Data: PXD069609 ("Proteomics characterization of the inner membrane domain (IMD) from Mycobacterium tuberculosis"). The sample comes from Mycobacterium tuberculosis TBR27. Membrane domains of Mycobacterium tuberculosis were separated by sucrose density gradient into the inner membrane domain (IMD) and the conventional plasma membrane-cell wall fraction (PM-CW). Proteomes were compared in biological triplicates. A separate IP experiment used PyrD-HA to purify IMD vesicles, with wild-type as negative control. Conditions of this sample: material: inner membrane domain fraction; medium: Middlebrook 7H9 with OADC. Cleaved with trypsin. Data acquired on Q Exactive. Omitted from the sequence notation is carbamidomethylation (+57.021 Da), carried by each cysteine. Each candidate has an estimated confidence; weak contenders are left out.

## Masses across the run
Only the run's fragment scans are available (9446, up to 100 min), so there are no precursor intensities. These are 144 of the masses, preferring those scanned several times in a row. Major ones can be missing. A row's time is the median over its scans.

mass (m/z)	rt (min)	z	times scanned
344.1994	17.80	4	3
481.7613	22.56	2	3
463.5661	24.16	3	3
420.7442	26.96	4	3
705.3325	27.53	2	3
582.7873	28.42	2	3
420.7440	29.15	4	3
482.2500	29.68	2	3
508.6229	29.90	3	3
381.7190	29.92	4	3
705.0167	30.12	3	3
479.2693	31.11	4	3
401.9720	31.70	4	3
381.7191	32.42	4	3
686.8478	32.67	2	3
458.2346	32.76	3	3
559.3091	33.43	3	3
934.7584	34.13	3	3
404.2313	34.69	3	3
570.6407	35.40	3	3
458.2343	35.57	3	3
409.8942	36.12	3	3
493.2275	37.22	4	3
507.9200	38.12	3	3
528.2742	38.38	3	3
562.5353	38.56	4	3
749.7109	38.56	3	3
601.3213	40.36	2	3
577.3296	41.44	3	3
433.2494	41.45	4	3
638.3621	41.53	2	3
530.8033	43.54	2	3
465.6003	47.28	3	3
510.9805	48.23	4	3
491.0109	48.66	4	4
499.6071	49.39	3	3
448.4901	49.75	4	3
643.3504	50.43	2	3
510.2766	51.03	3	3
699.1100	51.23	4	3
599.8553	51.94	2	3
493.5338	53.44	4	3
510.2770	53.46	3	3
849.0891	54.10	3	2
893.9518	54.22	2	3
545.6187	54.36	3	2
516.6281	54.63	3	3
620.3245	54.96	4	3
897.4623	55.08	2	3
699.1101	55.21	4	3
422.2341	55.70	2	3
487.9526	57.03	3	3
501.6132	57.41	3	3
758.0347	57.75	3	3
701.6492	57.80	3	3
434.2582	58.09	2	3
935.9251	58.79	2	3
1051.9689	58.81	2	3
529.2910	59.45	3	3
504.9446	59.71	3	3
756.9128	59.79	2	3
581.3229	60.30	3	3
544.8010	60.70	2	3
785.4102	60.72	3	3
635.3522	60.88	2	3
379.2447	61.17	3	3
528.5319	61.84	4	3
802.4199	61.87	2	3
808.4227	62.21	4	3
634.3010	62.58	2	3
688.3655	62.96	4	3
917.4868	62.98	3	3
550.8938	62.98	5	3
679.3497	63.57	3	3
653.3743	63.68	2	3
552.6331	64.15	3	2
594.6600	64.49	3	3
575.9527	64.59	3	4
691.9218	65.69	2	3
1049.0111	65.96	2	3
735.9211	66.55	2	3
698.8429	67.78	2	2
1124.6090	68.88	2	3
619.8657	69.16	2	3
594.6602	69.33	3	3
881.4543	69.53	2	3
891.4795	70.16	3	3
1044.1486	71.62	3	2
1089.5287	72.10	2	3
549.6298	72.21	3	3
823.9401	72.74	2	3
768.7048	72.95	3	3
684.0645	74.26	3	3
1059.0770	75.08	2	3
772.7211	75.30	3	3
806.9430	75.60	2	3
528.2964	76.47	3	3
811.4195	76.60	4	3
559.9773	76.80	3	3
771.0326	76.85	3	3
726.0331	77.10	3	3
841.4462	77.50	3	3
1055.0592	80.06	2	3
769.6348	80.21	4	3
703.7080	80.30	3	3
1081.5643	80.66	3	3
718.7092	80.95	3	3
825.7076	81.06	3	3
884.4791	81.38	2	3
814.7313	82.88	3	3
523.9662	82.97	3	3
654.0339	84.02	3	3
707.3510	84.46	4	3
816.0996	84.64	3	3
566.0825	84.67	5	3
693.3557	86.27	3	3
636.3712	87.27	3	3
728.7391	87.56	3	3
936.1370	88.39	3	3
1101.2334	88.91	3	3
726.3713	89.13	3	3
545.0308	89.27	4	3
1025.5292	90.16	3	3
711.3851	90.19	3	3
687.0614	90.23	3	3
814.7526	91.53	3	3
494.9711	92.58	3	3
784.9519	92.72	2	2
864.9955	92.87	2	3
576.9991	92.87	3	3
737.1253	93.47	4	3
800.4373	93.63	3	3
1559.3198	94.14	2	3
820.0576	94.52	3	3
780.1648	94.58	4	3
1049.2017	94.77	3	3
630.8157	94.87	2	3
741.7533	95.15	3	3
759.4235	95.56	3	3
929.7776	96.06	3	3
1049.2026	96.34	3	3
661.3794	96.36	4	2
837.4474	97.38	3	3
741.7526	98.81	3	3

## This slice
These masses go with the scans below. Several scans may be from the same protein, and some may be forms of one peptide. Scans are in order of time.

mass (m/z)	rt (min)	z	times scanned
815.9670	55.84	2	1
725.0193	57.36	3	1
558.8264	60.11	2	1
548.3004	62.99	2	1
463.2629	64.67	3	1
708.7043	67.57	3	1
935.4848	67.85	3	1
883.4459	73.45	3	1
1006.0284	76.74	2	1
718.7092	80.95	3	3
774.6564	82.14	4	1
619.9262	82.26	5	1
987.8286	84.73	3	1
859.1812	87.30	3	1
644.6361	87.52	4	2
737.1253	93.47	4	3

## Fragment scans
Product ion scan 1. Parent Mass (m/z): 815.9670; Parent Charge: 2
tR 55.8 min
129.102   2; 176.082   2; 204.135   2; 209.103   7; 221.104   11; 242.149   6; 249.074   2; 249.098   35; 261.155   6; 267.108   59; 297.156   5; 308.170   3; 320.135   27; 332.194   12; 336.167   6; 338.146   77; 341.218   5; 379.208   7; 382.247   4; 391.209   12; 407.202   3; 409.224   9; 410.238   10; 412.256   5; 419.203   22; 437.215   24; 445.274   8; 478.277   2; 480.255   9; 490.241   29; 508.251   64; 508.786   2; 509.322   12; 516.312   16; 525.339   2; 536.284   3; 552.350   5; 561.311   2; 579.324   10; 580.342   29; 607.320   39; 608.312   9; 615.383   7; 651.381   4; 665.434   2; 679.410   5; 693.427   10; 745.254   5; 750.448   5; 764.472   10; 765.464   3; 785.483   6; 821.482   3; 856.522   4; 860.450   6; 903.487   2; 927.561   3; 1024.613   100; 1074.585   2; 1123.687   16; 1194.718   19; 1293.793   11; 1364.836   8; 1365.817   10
Proposed peptide: EHAVAVPAAGLVAIAGGK
Chance of being right: 99%
Protein: Glycerol-3-phosphate dehydrogenase 2 (glpD2, P9WN79)
Ion assignments:
| m/z | ion |
|---|---|
| 129.102 | y1-H2O |
| 204.135 | y2 |
| 209.103 | internal-HA |
| 242.149 | internal-AVA |
| 249.098 | b2-H2O |
| 261.155 | y3 |
| 267.108 | b2 |
| 297.156 | internal-PAAG |
| 308.170 | internal-HAV |
| 320.135 | b3-H2O |
| 332.194 | y4 |
| 338.146 | b3 |
| 341.218 | internal-AVAV |
| 379.208 | internal-HAVA |
| 409.224 | a4 |
| 410.238 | internal-PAAGL |
| 419.203 | b4-H2O |
| 437.215 | b4 |
| 445.274 | y5 |
| 480.255 | a5 |
| 490.241 | b5-H2O |
| 508.251 | b5 |
| 508.786 | b11^2+ |
| 516.312 | y6 |
| 579.324 | a6 |
| 607.320 | b6 |
| 615.383 | y7 |
| 785.483 | y9 |
| 856.522 | y10 |
| 927.561 | y11 |
| 1024.613 | y12 |
| 1123.687 | y13 |
| 1194.718 | y14 |
| 1293.793 | y15 |
| 1364.836 | y16 |
| 1365.817 | y16 isotope |

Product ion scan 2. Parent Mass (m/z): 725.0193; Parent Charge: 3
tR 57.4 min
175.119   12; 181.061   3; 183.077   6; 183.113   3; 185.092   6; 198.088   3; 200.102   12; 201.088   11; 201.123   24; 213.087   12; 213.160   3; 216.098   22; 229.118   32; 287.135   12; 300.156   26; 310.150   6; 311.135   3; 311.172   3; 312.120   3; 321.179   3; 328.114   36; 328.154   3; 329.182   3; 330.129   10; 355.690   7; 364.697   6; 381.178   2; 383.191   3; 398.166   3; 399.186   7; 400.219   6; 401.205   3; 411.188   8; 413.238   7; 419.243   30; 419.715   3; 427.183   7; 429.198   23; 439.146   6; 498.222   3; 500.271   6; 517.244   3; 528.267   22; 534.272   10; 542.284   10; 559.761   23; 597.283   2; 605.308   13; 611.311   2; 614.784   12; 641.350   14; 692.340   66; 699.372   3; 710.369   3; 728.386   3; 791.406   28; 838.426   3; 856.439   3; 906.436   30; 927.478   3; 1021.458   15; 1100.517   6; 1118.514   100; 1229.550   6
Proposed peptide: VEAEVLSQAQPDDVSADMLR
Chance of being right: 99%
Protein: Glycerol-3-phosphate dehydrogenase 2 (glpD2, P9WN79)
Ion assignments:
| m/z | ion |
|---|---|
| 175.119 | y1 |
| 183.077 | internal-EA-H2O |
| 185.092 | internal-PD-CO |
| 198.088 | internal-SQ-H2O |
| 200.102 | internal-QA |
| 201.088 | internal-EA |
| 201.123 | a2 |
| 213.087 | internal-PD |
| 213.160 | internal-VL |
| 216.098 | internal-SQ |
| 229.118 | b2 |
| 287.135 | internal-SQA |
| 300.156 | b3 |
| 311.172 | internal-LSQ-H2O |
| 312.120 | internal-EAE-H2O |
| 328.114 | internal-PDD |
| 329.182 | internal-LSQ |
| 330.129 | internal-EAE |
| 400.219 | internal-LSQA |
| 401.205 | a4 |
| 411.188 | b4-H2O |
| 413.238 | internal-AEVL |
| 419.243 | y3 |
| 427.183 | internal-PDDV |
| 429.198 | b4 |
| 500.271 | a5 |
| 517.244 | y4-NH3 |
| 528.267 | b5 |
| 534.272 | y4 |
| 559.761 | y10^2+ |
| 605.308 | y5 |
| 614.784 | y11-H2O^2+ |
| 641.350 | b6 |
| 692.340 | y6 |
| 710.369 | b7-H2O |
| 728.386 | b7 |
| 791.406 | y7 |
| 838.426 | b8-H2O |
| 856.439 | b8 |
| 906.436 | y8 |
| 927.478 | b9 |
| 1021.458 | y9 |
| 1118.514 | y10 |
| 1229.550 | y11-NH3 |

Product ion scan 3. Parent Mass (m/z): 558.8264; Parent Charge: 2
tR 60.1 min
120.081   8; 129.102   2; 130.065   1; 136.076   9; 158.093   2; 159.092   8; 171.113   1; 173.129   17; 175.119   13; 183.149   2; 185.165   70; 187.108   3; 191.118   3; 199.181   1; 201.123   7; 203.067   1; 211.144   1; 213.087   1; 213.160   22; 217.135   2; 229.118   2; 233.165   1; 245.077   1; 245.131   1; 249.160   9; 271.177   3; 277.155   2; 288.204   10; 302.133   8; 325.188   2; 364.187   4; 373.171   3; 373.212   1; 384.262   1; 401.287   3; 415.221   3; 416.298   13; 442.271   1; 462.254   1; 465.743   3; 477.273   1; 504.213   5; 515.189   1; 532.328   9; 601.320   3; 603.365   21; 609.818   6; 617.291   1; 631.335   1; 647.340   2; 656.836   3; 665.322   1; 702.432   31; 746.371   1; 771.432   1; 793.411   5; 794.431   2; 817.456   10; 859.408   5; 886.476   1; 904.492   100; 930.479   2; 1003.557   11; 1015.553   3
Proposed peptide: IVSDVAMILR
Chance of being right: 99%
Protein: Glycerol-3-phosphate dehydrogenase 2 (glpD2, P9WN79)
Ion assignments:
| m/z | ion |
|---|---|
| 158.093 | y1-NH3 |
| 171.113 | internal-VA |
| 175.119 | y1 |
| 185.165 | a2 |
| 187.108 | internal-VS |
| 203.067 | internal-SD |
| 213.160 | b2 |
| 217.135 | internal-MI-CO |
| 245.131 | internal-MI |
| 271.177 | y2-NH3 |
| 288.204 | y2 |
| 302.133 | internal-VSD |
| 373.171 | internal-SDVA |
| 384.262 | y3-NH3 |
| 401.287 | y3 |
| 415.221 | b4 |
| 532.328 | y4 |
| 603.365 | y5 |
| 702.432 | y6 |
| 817.456 | y7 |
| 886.476 | y8-H2O |
| 904.492 | y8 |
| 1003.557 | y9 |

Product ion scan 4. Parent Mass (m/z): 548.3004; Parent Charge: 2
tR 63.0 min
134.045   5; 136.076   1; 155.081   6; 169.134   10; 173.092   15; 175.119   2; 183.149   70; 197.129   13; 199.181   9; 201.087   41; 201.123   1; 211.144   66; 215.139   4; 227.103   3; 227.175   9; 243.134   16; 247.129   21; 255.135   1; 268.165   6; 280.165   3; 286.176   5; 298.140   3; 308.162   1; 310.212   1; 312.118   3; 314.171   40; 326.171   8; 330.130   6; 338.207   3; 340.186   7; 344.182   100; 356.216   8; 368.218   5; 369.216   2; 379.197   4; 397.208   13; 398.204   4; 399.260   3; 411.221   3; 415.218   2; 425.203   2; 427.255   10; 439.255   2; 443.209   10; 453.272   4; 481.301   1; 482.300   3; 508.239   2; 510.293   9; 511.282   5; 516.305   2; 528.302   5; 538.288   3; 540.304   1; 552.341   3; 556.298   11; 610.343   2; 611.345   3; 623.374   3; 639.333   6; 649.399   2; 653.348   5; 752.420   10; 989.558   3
Proposed peptide: AEILEPVPLD
Chance of being right: 99%
Protein: Glycerol-3-phosphate dehydrogenase 2 (glpD2, P9WN79)
Ion assignments:
| m/z | ion |
|---|---|
| 134.045 | y1 |
| 169.134 | internal-PV-CO |
| 173.092 | a2 |
| 183.149 | internal-PL-CO |
| 197.129 | internal-PV |
| 199.181 | internal-IL-CO |
| 201.087 | b2 |
| 211.144 | internal-PL |
| 215.139 | internal-EI-CO |
| 227.103 | internal-EP |
| 227.175 | internal-IL |
| 243.134 | internal-EI |
| 247.129 | y2 |
| 286.176 | a3 |
| 310.212 | internal-VPL |
| 314.171 | b3 |
| 326.171 | y3-H2O |
| 338.207 | internal-EIL-H2O |
| 340.186 | internal-LEP |
| 344.182 | y3 |
| 356.216 | internal-EIL |
| 399.260 | a4 |
| 427.255 | b4 |
| 439.255 | internal-LEPV |
| 453.272 | internal-ILEP |
| 528.302 | a5 |
| 538.288 | b5-H2O |
| 540.304 | y5 |
| 556.298 | b5 |
| 653.348 | b6 |
| 752.420 | b7 |

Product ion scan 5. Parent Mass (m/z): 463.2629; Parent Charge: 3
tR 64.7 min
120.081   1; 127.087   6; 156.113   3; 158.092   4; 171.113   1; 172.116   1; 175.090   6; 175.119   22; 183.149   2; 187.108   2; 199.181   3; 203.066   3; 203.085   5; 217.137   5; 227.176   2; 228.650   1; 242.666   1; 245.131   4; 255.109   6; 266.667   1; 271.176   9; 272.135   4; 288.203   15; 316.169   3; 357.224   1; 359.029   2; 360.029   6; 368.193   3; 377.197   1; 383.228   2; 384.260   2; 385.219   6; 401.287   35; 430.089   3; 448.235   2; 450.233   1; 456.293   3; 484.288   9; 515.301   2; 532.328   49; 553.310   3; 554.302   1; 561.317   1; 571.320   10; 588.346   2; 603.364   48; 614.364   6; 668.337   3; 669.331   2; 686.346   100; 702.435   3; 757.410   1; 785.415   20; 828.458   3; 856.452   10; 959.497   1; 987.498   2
Against scan 3, this peptide measures about 271.13 Da heavier. Shared peaks include scan 3's y1, y2, y3, y4, y5 and y6. Moved by the same mass: scan 3's b2 to 484.288 (b4 here), b4 to 686.346 (b6 here).
Proposed peptide: DRIVSDVAMILR
Chance of being right: 99%
Protein: Glycerol-3-phosphate dehydrogenase 2 (glpD2, P9WN79)
Ion assignments:
| m/z | ion |
|---|---|
| 158.092 | y1-NH3 |
| 171.113 | internal-VA |
| 175.090 | internal-AM-CO |
| 175.119 | y1 |
| 187.108 | internal-VS |
| 199.181 | internal-IL-CO |
| 203.066 | internal-SD |
| 203.085 | internal-AM |
| 217.137 | internal-MI-CO |
| 227.176 | internal-IL |
| 245.131 | internal-MI |
| 255.109 | b2-NH3 |
| 266.667 | y4^2+ |
| 271.176 | y2-NH3 |
| 272.135 | b2 |
| 288.203 | y2 |
| 316.169 | internal-AMI |
| 357.224 | a3 |
| 368.193 | b3-NH3 |
| 384.260 | y3-NH3 |
| 385.219 | b3 |
| 401.287 | y3 |
| 456.293 | a4 |
| 484.288 | b4 |
| 515.301 | y4-NH3 |
| 532.328 | y4 |
| 553.310 | b5-H2O |
| 571.320 | b5 |
| 603.364 | y5 |
| 668.337 | b6-H2O |
| 669.331 | b6-H2O isotope |
| 686.346 | b6 |
| 702.435 | y6 |
| 757.410 | a7 |
| 785.415 | b7 |
| 828.458 | a8 |
| 856.452 | b8 |
| 959.497 | a9 |
| 987.498 | b9 |

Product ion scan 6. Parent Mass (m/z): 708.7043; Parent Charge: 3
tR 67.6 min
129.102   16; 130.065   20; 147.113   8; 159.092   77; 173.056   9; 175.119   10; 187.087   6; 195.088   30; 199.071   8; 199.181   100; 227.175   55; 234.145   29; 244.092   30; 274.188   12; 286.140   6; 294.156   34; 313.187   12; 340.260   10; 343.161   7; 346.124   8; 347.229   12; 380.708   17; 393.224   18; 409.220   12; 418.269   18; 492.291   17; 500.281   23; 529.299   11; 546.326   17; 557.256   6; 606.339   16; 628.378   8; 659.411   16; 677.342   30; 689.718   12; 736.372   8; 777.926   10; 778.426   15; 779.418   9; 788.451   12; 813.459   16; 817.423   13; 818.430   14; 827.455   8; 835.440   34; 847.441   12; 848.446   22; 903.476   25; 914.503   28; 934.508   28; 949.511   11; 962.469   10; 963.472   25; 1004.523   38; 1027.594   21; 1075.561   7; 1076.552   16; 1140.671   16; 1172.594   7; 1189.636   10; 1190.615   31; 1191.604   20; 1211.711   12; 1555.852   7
Proposed peptide: GHVVVNATGVWTDEIQALSK
Chance of being right: 99%
Protein: Glycerol-3-phosphate dehydrogenase 2 (glpD2, P9WN79)
Ion assignments:
| m/z | ion |
|---|---|
| 129.102 | y1-H2O |
| 147.113 | y1 |
| 159.092 | imm. W |
| 195.088 | b2 |
| 234.145 | y2 |
| 294.156 | b3 |
| 313.187 | internal-VVN |
| 346.124 | internal-TDE |
| 347.229 | y3 |
| 380.708 | b8-H2O^2+ |
| 393.224 | b4 |
| 409.220 | b9-H2O^2+ |
| 418.269 | y4 |
| 492.291 | b5 |
| 529.299 | y5-NH3 |
| 546.326 | y5 |
| 606.339 | b6 |
| 659.411 | y6 |
| 778.426 | b8 |
| 779.418 | b8 isotope |
| 788.451 | y7 |
| 817.423 | b9-H2O |
| 835.440 | b9 |
| 903.476 | y8 |
| 934.508 | b10 |
| 1004.523 | y9 |
| 1172.594 | y10-H2O |
| 1190.615 | y10 |
| 1191.604 | y10 isotope |
Likely co-fragmented peptide: ILLLDGLPNYQR, 2+, precursor 707.91. Ions: y1 175.119, b2 227.175, b3 340.260, y5 677.342, y7 847.441, y8 962.469, y9 1075.561

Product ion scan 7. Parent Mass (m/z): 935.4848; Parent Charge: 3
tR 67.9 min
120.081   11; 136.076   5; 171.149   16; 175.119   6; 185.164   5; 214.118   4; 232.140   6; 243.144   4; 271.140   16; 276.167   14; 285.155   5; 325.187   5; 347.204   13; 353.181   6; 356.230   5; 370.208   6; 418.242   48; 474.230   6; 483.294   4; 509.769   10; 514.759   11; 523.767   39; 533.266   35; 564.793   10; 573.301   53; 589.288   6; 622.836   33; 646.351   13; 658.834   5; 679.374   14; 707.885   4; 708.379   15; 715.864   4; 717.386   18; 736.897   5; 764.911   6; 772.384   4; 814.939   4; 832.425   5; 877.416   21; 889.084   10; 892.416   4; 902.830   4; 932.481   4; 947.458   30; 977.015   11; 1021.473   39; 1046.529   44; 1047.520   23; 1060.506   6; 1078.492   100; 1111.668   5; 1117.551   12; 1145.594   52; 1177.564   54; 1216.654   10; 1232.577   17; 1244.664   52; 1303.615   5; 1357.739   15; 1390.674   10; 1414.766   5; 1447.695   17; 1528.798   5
Proposed peptide: RLGTEQFDVVVIGGGVVGSGCALDAATR
Chance of being right: 99%
Protein: Glycerol-3-phosphate dehydrogenase 2 (glpD2, P9WN79)
Ion assignments:
| m/z | ion |
|---|---|
| 120.081 | imm. F |
| 175.119 | y1 |
| 214.118 | internal-GGV |
| 271.140 | internal-GGGV |
| 276.167 | y2 |
| 285.155 | internal-IGGG |
| 347.204 | y3 |
| 418.242 | y4 |
| 474.230 | b8^2+ |
| 514.759 | b9-H2O^2+ |
| 523.767 | b9^2+ |
| 533.266 | y5 |
| 564.793 | b10-NH3^2+ |
| 573.301 | b10^2+ |
| 589.288 | y12^2+ |
| 622.836 | b11^2+ |
| 646.351 | y6 |
| 679.374 | b12^2+ |
| 707.885 | b13^2+ |
| 717.386 | y7 |
| 764.911 | b15^2+ |
| 772.384 | y17-NH3^2+ |
| 832.425 | b7 |
| 877.416 | y8 |
| 947.458 | b8 |
| 1021.473 | y10 |
| 1046.529 | b9 |
| 1047.520 | b9 isotope |
| 1078.492 | y11 |
| 1145.594 | b10 |
| 1177.564 | y12 |
| 1216.654 | a11 |
| 1244.664 | b11 |
| 1357.739 | b12 |
| 1390.674 | y15 |
| 1414.766 | b13 |
| 1447.695 | y16 |
| 1528.798 | b15 |

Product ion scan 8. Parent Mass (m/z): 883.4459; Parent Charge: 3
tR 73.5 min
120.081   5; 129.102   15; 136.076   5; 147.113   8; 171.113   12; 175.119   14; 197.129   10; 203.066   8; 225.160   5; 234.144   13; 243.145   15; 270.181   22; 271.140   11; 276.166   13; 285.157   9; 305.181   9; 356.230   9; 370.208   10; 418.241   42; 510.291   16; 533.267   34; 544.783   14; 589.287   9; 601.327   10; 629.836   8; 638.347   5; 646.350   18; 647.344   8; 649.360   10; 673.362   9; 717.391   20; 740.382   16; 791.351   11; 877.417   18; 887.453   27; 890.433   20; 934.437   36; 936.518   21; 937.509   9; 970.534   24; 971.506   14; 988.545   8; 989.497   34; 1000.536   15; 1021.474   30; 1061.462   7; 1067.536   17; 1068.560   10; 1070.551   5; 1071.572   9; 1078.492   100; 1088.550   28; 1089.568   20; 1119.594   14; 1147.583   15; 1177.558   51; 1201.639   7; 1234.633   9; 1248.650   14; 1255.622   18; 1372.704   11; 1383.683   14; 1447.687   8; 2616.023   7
Relative to scan 7, this peptide measures about 156.12 Da lighter. Shared peaks include scan 7's y6, y7, y8, y10, y11, y12, y12^2+ and y16. Moved by the same mass: that scan's b8 to 791.351 (b7 here), b9 to 890.433 (b8 here), b10 to 989.497 (b9 here), b11 to 1088.550 (b10 here), b12 to 1201.639 (b11 here).
Proposed peptide: LGTEQFDVVVIGGGVVGSGCALDAATR
Chance of being right: 99%
Protein: Glycerol-3-phosphate dehydrogenase 2 (glpD2, P9WN79)
Ion assignments:
| m/z | ion |
|---|---|
| 120.081 | imm. F |
| 171.113 | b2 |
| 175.119 | y1 |
| 270.181 | internal-VIG |
| 271.140 | internal-GGGV |
| 276.166 | y2 |
| 285.157 | internal-IGGG |
| 418.241 | y4 |
| 533.267 | y5 |
| 589.287 | y12^2+ |
| 646.350 | y6 |
| 647.344 | y6 isotope |
| 717.391 | y7 |
| 791.351 | b7 |
| 877.417 | y8 |
| 890.433 | b8 |
| 934.437 | y9 |
| 989.497 | b9 |
| 1021.474 | y10 |
| 1061.462 | y11-NH3 |
| 1070.551 | b10-H2O |
| 1078.492 | y11 |
| 1088.550 | b10 |
| 1089.568 | b10 isotope |
| 1177.558 | y12 |
| 1201.639 | b11 |
| 1372.704 | b14 |
| 1447.687 | y16 |

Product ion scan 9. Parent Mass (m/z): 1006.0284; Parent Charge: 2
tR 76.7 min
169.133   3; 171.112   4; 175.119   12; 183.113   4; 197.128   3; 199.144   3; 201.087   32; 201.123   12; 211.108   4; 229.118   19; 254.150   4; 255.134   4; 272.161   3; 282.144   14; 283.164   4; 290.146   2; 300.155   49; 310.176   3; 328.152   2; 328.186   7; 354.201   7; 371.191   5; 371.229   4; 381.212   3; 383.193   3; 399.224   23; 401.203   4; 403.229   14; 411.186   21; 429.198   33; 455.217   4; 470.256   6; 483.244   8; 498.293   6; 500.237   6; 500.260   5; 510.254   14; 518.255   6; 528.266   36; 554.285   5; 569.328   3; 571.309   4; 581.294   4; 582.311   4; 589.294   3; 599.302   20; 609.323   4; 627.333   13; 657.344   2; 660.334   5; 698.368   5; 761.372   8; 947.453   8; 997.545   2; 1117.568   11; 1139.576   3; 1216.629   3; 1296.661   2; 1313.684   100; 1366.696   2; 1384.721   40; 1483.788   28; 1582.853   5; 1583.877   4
Proposed peptide: EVAEVVAPVLGWTAADIDR
Chance of being right: 99%
Protein: Glycerol-3-phosphate dehydrogenase 2 (glpD2, P9WN79)
Ion assignments:
| m/z | ion |
|---|---|
| 169.133 | internal-PV-CO |
| 171.112 | internal-VA |
| 175.119 | y1 |
| 197.128 | internal-PV |
| 199.144 | internal-VV |
| 201.087 | internal-AE |
| 201.123 | a2 |
| 211.108 | b2-H2O |
| 229.118 | b2 |
| 272.161 | a3 |
| 282.144 | b3-H2O |
| 290.146 | y2 |
| 300.155 | b3 |
| 310.176 | internal-EVV-H2O |
| 328.186 | internal-EVV |
| 371.191 | internal-AADI |
| 399.224 | internal-VAEV |
| 401.203 | a4 |
| 403.229 | y3 |
| 411.186 | b4-H2O |
| 429.198 | b4 |
| 510.254 | b5-H2O |
| 518.255 | y4 |
| 528.266 | b5 |
| 589.294 | y5 |
| 609.323 | b6-H2O |
| 627.333 | b6 |
| 657.344 | y12^2+ |
| 660.334 | y6 |
| 698.368 | b7 |
| 761.372 | y7 |
| 947.453 | y8 |
| 1117.568 | y10 |
| 1216.629 | y11 |
| 1296.661 | y12-NH3 |
| 1313.684 | y12 |
| 1384.721 | y13 |
| 1483.788 | y14 |
| 1582.853 | y15 |
| 1583.877 | y15 isotope |

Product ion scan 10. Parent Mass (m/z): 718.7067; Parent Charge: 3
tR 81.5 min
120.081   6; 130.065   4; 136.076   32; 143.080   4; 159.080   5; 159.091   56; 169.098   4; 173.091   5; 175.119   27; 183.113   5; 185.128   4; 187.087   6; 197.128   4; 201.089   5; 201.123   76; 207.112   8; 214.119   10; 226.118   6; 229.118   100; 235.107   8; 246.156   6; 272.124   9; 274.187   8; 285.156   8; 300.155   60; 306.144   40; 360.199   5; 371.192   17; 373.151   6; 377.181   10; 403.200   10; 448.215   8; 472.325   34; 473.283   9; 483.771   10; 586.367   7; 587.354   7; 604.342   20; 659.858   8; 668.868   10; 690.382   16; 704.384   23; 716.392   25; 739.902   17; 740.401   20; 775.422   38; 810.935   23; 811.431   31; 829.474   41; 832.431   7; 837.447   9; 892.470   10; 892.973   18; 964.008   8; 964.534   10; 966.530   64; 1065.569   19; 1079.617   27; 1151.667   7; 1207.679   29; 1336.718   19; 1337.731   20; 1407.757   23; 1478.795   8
Proposed peptide: VEAAYAAAAEGALHLEDILAR
Chance of being right: 90%
Protein: Glycerol-3-phosphate dehydrogenase 2 (glpD2, P9WN79)
Ion assignments:
| m/z | ion |
|---|---|
| 136.076 | imm. Y |
| 143.080 | internal-AA |
| 173.091 | internal-EA-CO |
| 175.119 | y1 |
| 185.128 | internal-AL |
| 201.089 | internal-EA |
| 201.123 | a2 |
| 207.112 | internal-AY-CO |
| 214.119 | internal-AAA |
| 229.118 | b2 |
| 235.107 | internal-AY |
| 246.156 | y2 |
| 272.124 | internal-EAA |
| 285.156 | internal-AAAA |
| 300.155 | b3 |
| 306.144 | internal-AAY |
| 371.192 | b4 |
| 377.181 | internal-AAYA |
| 472.325 | y4 |
| 483.771 | y8^2+ |
| 587.354 | y5 |
| 604.342 | y11^2+ |
| 659.858 | y12-H2O^2+ |
| 668.868 | y12^2+ |
| 704.384 | y13^2+ |
| 716.392 | y6 |
| 739.902 | y14^2+ |
| 740.401 | y14^2+ isotope |
| 775.422 | y15^2+ |
| 810.935 | y16^2+ |
| 811.431 | y16^2+ isotope |
| 829.474 | y7 |
| 892.470 | y17^2+ |
| 892.973 | y17^2+ isotope |
| 966.530 | y8 |
| 1079.617 | y9 |
| 1207.679 | y11 |
| 1336.718 | y12 |
| 1337.731 | y12 isotope |
| 1407.757 | y13 |
| 1478.795 | y14 |

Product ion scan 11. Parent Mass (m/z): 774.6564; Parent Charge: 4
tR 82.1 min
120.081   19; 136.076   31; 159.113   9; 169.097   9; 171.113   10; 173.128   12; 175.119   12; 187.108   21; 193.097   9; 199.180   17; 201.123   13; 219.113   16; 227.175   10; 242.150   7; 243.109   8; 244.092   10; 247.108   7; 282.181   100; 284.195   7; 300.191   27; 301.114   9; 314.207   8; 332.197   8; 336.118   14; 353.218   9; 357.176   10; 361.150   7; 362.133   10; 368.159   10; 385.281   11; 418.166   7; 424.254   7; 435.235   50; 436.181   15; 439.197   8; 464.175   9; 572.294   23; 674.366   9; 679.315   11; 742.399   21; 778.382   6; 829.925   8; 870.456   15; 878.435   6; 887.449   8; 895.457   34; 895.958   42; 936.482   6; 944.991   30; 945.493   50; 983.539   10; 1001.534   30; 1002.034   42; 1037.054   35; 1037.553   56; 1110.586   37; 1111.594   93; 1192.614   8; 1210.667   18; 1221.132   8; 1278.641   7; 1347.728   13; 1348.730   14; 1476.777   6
Proposed peptide: VSLLGADGYFALVNQAEHVGALQGLHPYR
Chance of being right: 99%
Protein: Glycerol-3-phosphate dehydrogenase 2 (glpD2, P9WN79)
Ion assignments:
| m/z | ion |
|---|---|
| 120.081 | imm. F |
| 136.076 | imm. Y |
| 159.113 | a2 |
| 169.097 | b2-H2O |
| 171.113 | internal-LG |
| 173.128 | internal-SL-CO |
| 175.119 | y1 |
| 187.108 | b2 |
| 199.180 | internal-LL-CO |
| 201.123 | internal-SL |
| 219.113 | internal-FA |
| 227.175 | internal-LL |
| 242.150 | internal-LQ |
| 243.109 | internal-NQ |
| 244.092 | internal-GAD |
| 282.181 | b3-H2O |
| 284.195 | internal-LLG |
| 300.191 | b3 |
| 301.114 | internal-GADG |
| 314.207 | internal-SLL |
| 332.197 | internal-FAL |
| 336.118 | internal-DGY |
| 357.176 | internal-LGAD |
| 368.159 | internal-GYF |
| 435.235 | y3 |
| 439.197 | internal-GYFA |
| 572.294 | y4 |
| 674.366 | y12^2+ |
| 742.399 | y6 |
| 829.925 | y15-NH3^2+ |
| 870.456 | y7 |
| 895.457 | y16^2+ |
| 895.958 | y16^2+ isotope |
| 936.482 | y17-NH3^2+ |
| 944.991 | y17^2+ |
| 945.493 | y17^2+ isotope |
| 983.539 | y8 |
| 1001.534 | y18^2+ |
| 1002.034 | y18^2+ isotope |
| 1037.054 | y19^2+ |
| 1037.553 | y9-NH3 |
| 1110.586 | y20^2+ |
| 1111.594 | y10 |
| 1210.667 | y11 |
| 1347.728 | y12 |
| 1348.730 | y12 isotope |
| 1476.777 | y13 |

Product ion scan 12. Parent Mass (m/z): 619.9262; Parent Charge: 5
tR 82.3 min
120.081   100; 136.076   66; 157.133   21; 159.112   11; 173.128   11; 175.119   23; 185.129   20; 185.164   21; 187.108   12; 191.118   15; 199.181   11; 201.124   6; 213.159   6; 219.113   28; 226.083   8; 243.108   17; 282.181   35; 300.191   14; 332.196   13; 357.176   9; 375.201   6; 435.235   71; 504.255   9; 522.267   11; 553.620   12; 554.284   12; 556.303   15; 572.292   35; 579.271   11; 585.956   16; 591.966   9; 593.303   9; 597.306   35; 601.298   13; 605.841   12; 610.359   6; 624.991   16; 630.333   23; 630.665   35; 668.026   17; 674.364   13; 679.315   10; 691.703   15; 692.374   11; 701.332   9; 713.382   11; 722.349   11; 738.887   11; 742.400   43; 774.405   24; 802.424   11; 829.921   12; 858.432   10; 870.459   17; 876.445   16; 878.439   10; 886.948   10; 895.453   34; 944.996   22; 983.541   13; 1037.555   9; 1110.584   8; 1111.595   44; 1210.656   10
Same neutral mass as scan 11, in a different charge state and at about the same time. The peaks in common include scan 11's y7, y8, y10, y11, y12^2+, y16^2+, y17^2+ and y20^2+.
Proposed peptide: VSLLGADGYFALVNQAEHVGALQGLHPYR
Chance of being right: 99%
Protein: Glycerol-3-phosphate dehydrogenase 2 (glpD2, P9WN79)
Ion assignments:
| m/z | ion |
|---|---|
| 120.081 | imm. F |
| 136.076 | imm. Y |
| 157.133 | internal-AL-CO |
| 159.112 | a2 |
| 173.128 | internal-SL-CO |
| 175.119 | y1 |
| 185.129 | internal-AL |
| 185.164 | internal-LV-CO |
| 187.108 | b2 |
| 191.118 | internal-FA-CO |
| 201.124 | internal-SL |
| 213.159 | internal-LV |
| 219.113 | internal-FA |
| 243.108 | internal-NQ |
| 282.181 | b3-H2O |
| 300.191 | b3 |
| 332.196 | internal-FAL |
| 357.176 | internal-LGAD |
| 435.235 | y3 |
| 554.284 | y4-H2O |
| 556.303 | y10^2+ |
| 572.292 | y4 |
| 597.306 | y16^3+ |
| 605.841 | y11^2+ |
| 630.333 | y17^3+ |
| 630.665 | y17^3+ isotope |
| 668.026 | y18^3+ |
| 674.364 | y12^2+ |
| 691.703 | y19^3+ |
| 713.382 | b8 |
| 738.887 | y13^2+ |
| 742.400 | y6 |
| 774.405 | y14^2+ |
| 829.921 | y15-NH3^2+ |
| 858.432 | b9-H2O |
| 870.459 | y7 |
| 876.445 | b9 |
| 886.948 | y16-NH3^2+ |
| 895.453 | y16^2+ |
| 944.996 | y17^2+ |
| 983.541 | y8 |
| 1037.555 | y9-NH3 |
| 1110.584 | y20^2+ |
| 1111.595 | y10 |
| 1210.656 | y11 |

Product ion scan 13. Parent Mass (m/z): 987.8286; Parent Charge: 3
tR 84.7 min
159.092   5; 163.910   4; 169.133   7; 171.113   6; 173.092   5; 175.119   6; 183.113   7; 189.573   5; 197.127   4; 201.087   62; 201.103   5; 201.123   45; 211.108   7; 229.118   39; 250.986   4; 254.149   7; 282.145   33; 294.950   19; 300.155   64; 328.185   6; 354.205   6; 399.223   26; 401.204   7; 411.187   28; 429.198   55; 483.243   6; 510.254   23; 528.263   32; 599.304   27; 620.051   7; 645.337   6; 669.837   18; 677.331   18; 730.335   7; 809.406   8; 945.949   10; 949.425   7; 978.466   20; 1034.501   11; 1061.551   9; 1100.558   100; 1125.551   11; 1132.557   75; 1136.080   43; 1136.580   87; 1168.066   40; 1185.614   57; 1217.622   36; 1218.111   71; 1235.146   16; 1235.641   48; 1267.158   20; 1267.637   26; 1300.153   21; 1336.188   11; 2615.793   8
Relative to scan 9, the neutral mass is about 950.42 Da heavier. The peaks in common include that scan's b2, b3, b4, b5 and y1. Shifted by that mass, divided by the ion's charge: scan 9's y12^2+ to 1132.557 (y20^2+ here).
Proposed peptide: EVAEVVAPVLGWTAADIDREVANYM[+15.9949]AR
Chance of being right: 90%
Protein: Glycerol-3-phosphate dehydrogenase 2 (glpD2, P9WN79)
Ion assignments:
| m/z | ion |
|---|---|
| 159.092 | imm. W |
| 169.133 | internal-PV-CO |
| 171.113 | internal-VA |
| 173.092 | internal-TA |
| 175.119 | y1 |
| 197.127 | internal-PV |
| 201.087 | internal-AE |
| 201.123 | a2 |
| 211.108 | b2-H2O |
| 229.118 | b2 |
| 282.145 | b3-H2O |
| 300.155 | b3 |
| 328.185 | internal-EVV |
| 399.223 | internal-VAEV |
| 401.204 | a4 |
| 411.187 | b4-H2O |
| 429.198 | b4 |
| 510.254 | b5-H2O |
| 528.263 | b5 |
| 645.337 | y11-CH4SO^2+ |
| 677.331 | y11^2+ |
| 1034.501 | y18^2+ |
| 1061.551 | b20^2+ |
| 1100.558 | y20-CH4SO^2+ |
| 1125.551 | y9 |
| 1132.557 | y20^2+ |
| 1136.080 | y21-CH4SO^2+ |
| 1136.580 | y21-CH4SO^2+ isotope |
| 1168.066 | y21^2+ |
| 1185.614 | y22-CH4SO^2+ |
| 1217.622 | y22^2+ |
| 1218.111 | y22^2+ isotope |
| 1235.146 | y23-CH4SO^2+ |
| 1267.158 | y23^2+ |

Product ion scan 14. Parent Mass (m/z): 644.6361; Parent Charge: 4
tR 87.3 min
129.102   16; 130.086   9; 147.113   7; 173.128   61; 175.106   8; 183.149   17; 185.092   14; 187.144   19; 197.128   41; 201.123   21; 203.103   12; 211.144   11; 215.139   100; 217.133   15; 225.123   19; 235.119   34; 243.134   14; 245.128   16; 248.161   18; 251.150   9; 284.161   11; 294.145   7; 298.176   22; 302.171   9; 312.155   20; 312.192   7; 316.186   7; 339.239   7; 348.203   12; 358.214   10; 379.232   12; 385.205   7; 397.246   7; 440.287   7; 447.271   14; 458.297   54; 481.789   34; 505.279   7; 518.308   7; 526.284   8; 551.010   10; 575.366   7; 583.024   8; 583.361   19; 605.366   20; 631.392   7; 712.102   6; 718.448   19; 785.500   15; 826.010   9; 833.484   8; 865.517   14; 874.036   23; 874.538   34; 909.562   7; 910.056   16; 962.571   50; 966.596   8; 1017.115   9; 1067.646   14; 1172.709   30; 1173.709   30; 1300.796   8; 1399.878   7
Proposed peptide: ELSLTTLAPHLVKPLPFLFPLTK
Chance of being right: 99%
Protein: Glycerol-3-phosphate dehydrogenase 2 (glpD2, P9WN79)
Ion assignments:
| m/z | ion |
|---|---|
| 129.102 | y1-H2O |
| 130.086 | y1-NH3 |
| 147.113 | y1 |
| 173.128 | internal-LS-CO |
| 175.106 | internal-TT-CO |
| 183.149 | internal-PL-CO |
| 185.092 | internal-TT-H2O |
| 201.123 | internal-LS |
| 203.103 | internal-TT |
| 211.144 | internal-PL |
| 215.139 | a2 |
| 217.133 | internal-PF-CO |
| 225.123 | b2-H2O |
| 235.119 | internal-PH |
| 243.134 | b2 |
| 245.128 | internal-PF |
| 248.161 | y2 |
| 251.150 | internal-HL |
| 298.176 | internal-LTT-H2O |
| 302.171 | a3 |
| 312.155 | b3-H2O |
| 312.192 | internal-PLT |
| 316.186 | internal-LTT |
| 339.239 | internal-KPL |
| 348.203 | internal-PHL |
| 358.214 | internal-LPF |
| 440.287 | y4-H2O |
| 447.271 | internal-PHLV |
| 458.297 | y4 |
| 481.789 | y8^2+ |
| 505.279 | internal-PFLF |
| 526.284 | b5-H2O |
| 575.366 | internal-PHLVK |
| 583.024 | y15^3+ |
| 605.366 | y5 |
| 718.448 | y6 |
| 865.517 | y7 |
| 874.036 | y15^2+ |
| 874.538 | y15^2+ isotope |
| 909.562 | y16^2+ |
| 962.571 | y8 |
| 1172.709 | y10 |
| 1173.709 | y10 isotope |
| 1300.796 | y11 |
| 1399.878 | y12 |

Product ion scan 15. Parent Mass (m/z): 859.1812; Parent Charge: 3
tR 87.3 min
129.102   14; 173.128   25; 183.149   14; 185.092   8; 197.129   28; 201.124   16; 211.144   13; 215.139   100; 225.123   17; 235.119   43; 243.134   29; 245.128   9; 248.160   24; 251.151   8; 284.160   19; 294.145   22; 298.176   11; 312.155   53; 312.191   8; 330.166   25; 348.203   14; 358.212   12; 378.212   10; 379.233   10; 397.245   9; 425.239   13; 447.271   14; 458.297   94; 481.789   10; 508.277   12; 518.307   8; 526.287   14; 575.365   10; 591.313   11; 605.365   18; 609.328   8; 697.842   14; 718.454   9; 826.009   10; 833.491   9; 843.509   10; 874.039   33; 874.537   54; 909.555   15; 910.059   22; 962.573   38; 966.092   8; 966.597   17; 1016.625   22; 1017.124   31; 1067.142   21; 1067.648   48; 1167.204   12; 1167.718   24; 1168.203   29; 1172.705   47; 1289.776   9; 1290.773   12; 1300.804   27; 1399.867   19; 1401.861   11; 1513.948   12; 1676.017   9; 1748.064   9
Same neutral mass as scan 14, in a different charge state and at about the same time. The peaks in common include scan 14's y6, y8, y8^2+, y10, y11, y12, y15^2+ and y16^2+.
Proposed peptide: ELSLTTLAPHLVKPLPFLFPLTK
Chance of being right: 99%
Protein: Glycerol-3-phosphate dehydrogenase 2 (glpD2, P9WN79)
Ion assignments:
| m/z | ion |
|---|---|
| 129.102 | y1-H2O |
| 173.128 | internal-LS-CO |
| 183.149 | internal-PL-CO |
| 201.124 | internal-LS |
| 211.144 | internal-PL |
| 215.139 | a2 |
| 225.123 | b2-H2O |
| 235.119 | internal-PH |
| 243.134 | b2 |
| 245.128 | internal-PF |
| 248.160 | y2 |
| 251.151 | internal-HL |
| 312.155 | b3-H2O |
| 312.191 | internal-PLT |
| 330.166 | b3 |
| 348.203 | internal-PHL |
| 358.212 | internal-LPF |
| 425.239 | b4-H2O |
| 447.271 | internal-PHLV |
| 458.297 | y4 |
| 481.789 | y8^2+ |
| 526.287 | b5-H2O |
| 575.365 | internal-PHLVK |
| 605.365 | y5 |
| 718.454 | y6 |
| 874.039 | y15^2+ |
| 874.537 | y15^2+ isotope |
| 909.555 | y16^2+ |
| 910.059 | y16^2+ isotope |
| 962.573 | y8 |
| 966.092 | y17^2+ |
| 966.597 | y17^2+ isotope |
| 1016.625 | y18^2+ |
| 1017.124 | y18^2+ isotope |
| 1067.142 | y19^2+ |
| 1067.648 | y19^2+ isotope |
| 1167.204 | y21^2+ |
| 1167.718 | y21^2+ isotope |
| 1168.203 | y21^2+ 2nd isotope |
| 1172.705 | y10 |
| 1300.804 | y11 |
| 1399.867 | y12 |

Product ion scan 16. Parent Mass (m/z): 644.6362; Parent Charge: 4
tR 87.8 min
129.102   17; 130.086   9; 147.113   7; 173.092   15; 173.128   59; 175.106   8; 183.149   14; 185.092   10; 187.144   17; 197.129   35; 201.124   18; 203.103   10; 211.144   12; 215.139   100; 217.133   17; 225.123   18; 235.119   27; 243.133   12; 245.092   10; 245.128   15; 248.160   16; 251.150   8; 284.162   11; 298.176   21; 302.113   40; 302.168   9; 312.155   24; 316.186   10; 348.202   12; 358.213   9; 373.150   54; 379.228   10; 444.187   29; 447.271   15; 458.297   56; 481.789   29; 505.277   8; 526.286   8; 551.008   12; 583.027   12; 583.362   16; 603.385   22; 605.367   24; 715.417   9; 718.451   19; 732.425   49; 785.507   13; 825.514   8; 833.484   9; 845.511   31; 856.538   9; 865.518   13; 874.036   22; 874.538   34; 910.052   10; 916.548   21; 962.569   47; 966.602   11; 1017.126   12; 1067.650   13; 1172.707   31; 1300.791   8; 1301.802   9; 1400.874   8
The same precursor as scan 14. Shared peaks include scan 14's y6, y7, y8, y8^2+, y10, y11, y15^2+ and y15^3+.
Proposed peptide: ELSLTTLAPHLVKPLPFLFPLTK
Chance of being right: 99%
Protein: Glycerol-3-phosphate dehydrogenase 2 (glpD2, P9WN79)
Ion assignments:
| m/z | ion |
|---|---|
| 129.102 | y1-H2O |
| 130.086 | y1-NH3 |
| 147.113 | y1 |
| 215.139 | a2 |
| 225.123 | b2-H2O |
| 243.133 | b2 |
| 248.160 | y2 |
| 298.176 | internal-LTT-H2O |
| 302.168 | a3 |
| 312.155 | b3-H2O |
| 316.186 | internal-LTT |
| 348.202 | internal-PHL |
| 358.213 | internal-LPF |
| 447.271 | internal-PHLV |
| 458.297 | y4 |
| 481.789 | y8^2+ |
| 505.277 | internal-PFLF |
| 526.286 | b5-H2O |
| 583.027 | y15^3+ |
| 583.362 | y15^3+ isotope |
| 605.367 | y5 |
| 715.417 | internal-PLPFLF |
| 718.451 | y6 |
| 825.514 | y14^2+ |
| 865.518 | y7 |
| 874.036 | y15^2+ |
| 874.538 | y15^2+ isotope |
| 962.569 | y8 |
| 1172.707 | y10 |
| 1300.791 | y11 |
| 1301.802 | y11 isotope |

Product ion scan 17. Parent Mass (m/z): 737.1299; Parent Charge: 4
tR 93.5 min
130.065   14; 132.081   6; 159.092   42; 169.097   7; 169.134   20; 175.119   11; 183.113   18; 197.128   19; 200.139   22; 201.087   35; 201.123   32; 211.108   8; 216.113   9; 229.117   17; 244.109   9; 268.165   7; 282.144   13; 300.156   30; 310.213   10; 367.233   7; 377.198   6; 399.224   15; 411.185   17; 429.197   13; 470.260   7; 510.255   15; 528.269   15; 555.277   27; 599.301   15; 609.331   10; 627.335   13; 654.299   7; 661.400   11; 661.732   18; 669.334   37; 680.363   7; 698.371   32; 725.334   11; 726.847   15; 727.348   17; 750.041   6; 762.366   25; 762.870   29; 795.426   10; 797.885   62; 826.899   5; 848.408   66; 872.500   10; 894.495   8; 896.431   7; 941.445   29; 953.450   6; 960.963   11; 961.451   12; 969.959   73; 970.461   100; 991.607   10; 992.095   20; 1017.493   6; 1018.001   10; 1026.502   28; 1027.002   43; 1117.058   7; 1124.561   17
Against scan 13, this peptide measures about 15.97 Da lighter. Shared peaks include that scan's b2, b3, b4, b5 and y1. Moved by the same mass, divided by the ion's charge: that scan's y11^2+ to 669.334, y18^2+ to 1026.502, y20^2+ to 1124.561.
Proposed peptide: EVAEVVAPVLGWTAADIDREVANYMAR
Chance of being right: 90%
Protein: Glycerol-3-phosphate dehydrogenase 2 (glpD2, P9WN79)
Ion assignments:
| m/z | ion |
|---|---|
| 159.092 | imm. W |
| 169.097 | internal-AP |
| 169.134 | internal-PV-CO |
| 175.119 | y1 |
| 197.128 | internal-PV |
| 201.087 | internal-AE |
| 201.123 | a2 |
| 211.108 | b2-H2O |
| 216.113 | internal-GW-CO |
| 229.117 | b2 |
| 244.109 | internal-GW |
| 268.165 | internal-VAP |
| 282.144 | b3-H2O |
| 300.156 | b3 |
| 310.213 | internal-PVL |
| 367.233 | internal-VVAP |
| 377.198 | y3 |
| 399.224 | internal-VAEV |
| 411.185 | b4-H2O |
| 429.197 | b4 |
| 510.255 | b5-H2O |
| 528.269 | b5 |
| 555.277 | y9^2+ |
| 627.335 | b6 |
| 654.299 | y5 |
| 669.334 | y11^2+ |
| 680.363 | b7-H2O |
| 698.371 | b7 |
| 725.334 | y6 |
| 726.847 | y12^2+ |
| 727.348 | y12^2+ isotope |
| 750.041 | y20^3+ |
| 762.366 | y13^2+ |
| 762.870 | y13^2+ isotope |
| 795.426 | b8 |
| 797.885 | y14^2+ |
| 848.408 | y15^2+ |
| 894.495 | b9 |
| 941.445 | y16^2+ |
| 953.450 | y8 |
| 960.963 | y17-H2O^2+ |
| 961.451 | y17-NH3^2+ |
| 969.959 | y17^2+ |
| 970.461 | y17^2+ isotope |
| 1017.493 | y18-H2O^2+ |
| 1018.001 | y18-H2O^2+ isotope |
| 1026.502 | y18^2+ |
| 1027.002 | y18^2+ isotope |
| 1124.561 | y20^2+ |

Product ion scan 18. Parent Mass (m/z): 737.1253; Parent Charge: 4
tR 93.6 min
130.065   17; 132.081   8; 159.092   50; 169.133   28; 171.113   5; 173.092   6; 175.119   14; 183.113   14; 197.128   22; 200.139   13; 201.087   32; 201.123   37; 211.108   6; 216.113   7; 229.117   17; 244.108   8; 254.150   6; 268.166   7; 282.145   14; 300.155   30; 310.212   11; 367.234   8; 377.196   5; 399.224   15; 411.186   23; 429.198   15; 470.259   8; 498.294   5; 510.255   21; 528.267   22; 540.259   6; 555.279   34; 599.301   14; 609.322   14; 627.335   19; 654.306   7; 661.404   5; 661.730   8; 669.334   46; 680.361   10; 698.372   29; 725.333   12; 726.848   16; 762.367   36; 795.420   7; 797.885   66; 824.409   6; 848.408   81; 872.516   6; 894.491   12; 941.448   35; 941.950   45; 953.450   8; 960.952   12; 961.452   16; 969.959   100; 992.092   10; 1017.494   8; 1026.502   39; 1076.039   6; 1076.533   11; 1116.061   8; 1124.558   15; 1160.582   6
Same precursor as scan 17 and at about the same time. The peaks in common include that scan's y12^2+, y13^2+, y14^2+, y15^2+, y16^2+, y17^2+, y18^2+ and y20^2+.
Proposed peptide: EVAEVVAPVLGWTAADIDREVANYMAR
Chance of being right: 99%
Protein: Glycerol-3-phosphate dehydrogenase 2 (glpD2, P9WN79)
Ion assignments:
| m/z | ion |
|---|---|
| 159.092 | imm. W |
| 169.133 | internal-PV-CO |
| 171.113 | internal-VA |
| 173.092 | internal-TA |
| 175.119 | y1 |
| 197.128 | internal-PV |
| 201.087 | internal-AE |
| 201.123 | a2 |
| 211.108 | b2-H2O |
| 216.113 | internal-GW-CO |
| 229.117 | b2 |
| 244.108 | internal-GW |
| 268.166 | internal-VAP |
| 282.145 | b3-H2O |
| 300.155 | b3 |
| 310.212 | internal-PVL |
| 367.234 | internal-VVAP |
| 377.196 | y3 |
| 399.224 | internal-VAEV |
| 411.186 | b4-H2O |
| 429.198 | b4 |
| 510.255 | b5-H2O |
| 528.267 | b5 |
| 540.259 | y4 |
| 555.279 | y9^2+ |
| 609.322 | b6-H2O |
| 627.335 | b6 |
| 654.306 | y5 |
| 669.334 | y11^2+ |
| 680.361 | b7-H2O |
| 698.372 | b7 |
| 725.333 | y6 |
| 726.848 | y12^2+ |
| 762.367 | y13^2+ |
| 795.420 | b8 |
| 797.885 | y14^2+ |
| 824.409 | y7 |
| 848.408 | y15^2+ |
| 894.491 | b9 |
| 941.448 | y16^2+ |
| 941.950 | y16^2+ isotope |
| 953.450 | y8 |
| 960.952 | y17-H2O^2+ |
| 961.452 | y17-NH3^2+ |
| 969.959 | y17^2+ |
| 1017.494 | y18-H2O^2+ |
| 1026.502 | y18^2+ |
| 1076.039 | y19^2+ |
| 1076.533 | y19^2+ isotope |
| 1124.558 | y20^2+ |

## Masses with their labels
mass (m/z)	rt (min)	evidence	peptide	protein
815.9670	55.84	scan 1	EHAVAVPAAGLVAIAGGK	glpD2
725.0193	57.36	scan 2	VEAEVLSQAQPDDVSADMLR	glpD2
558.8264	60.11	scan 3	IVSDVAMILR	glpD2
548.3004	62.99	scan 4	AEILEPVPLD	glpD2
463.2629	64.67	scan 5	DRIVSDVAMILR	glpD2
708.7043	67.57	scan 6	GHVVVNATGVWTDEIQALSK	glpD2
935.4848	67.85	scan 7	RLGTEQFDVVVIGGGVVGSGCALDAATR	glpD2
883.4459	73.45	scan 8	LGTEQFDVVVIGGGVVGSGCALDAATR	glpD2
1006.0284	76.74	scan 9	EVAEVVAPVLGWTAADIDR	glpD2
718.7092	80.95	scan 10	VEAAYAAAAEGALHLEDILAR	glpD2
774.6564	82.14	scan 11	VSLLGADGYFALVNQAEHVGALQGLHPYR	glpD2
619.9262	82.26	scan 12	VSLLGADGYFALVNQAEHVGALQGLHPYR	glpD2
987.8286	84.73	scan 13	EVAEVVAPVLGWTAADIDREVANYM[+15.9949]AR	glpD2
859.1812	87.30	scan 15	ELSLTTLAPHLVKPLPFLFPLTK	glpD2
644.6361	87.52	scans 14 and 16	ELSLTTLAPHLVKPLPFLFPLTK	glpD2
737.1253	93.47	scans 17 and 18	EVAEVVAPVLGWTAADIDREVANYMAR	glpD2

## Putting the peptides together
- Scans 1, 2, 3, 4, 5, 6, 7, 8, 9, 10, 11, 12, 13, 14, 15, 16, 17 and 18: 13 peptides of Glycerol-3-phosphate dehydrogenase 2 (glpD2, P9WN79). These scans cover residues 30-57, 104-126, 238-257, 277-288, 370-387, 418-446, 484-504, 522-568 and 576-585 of its 585 residues.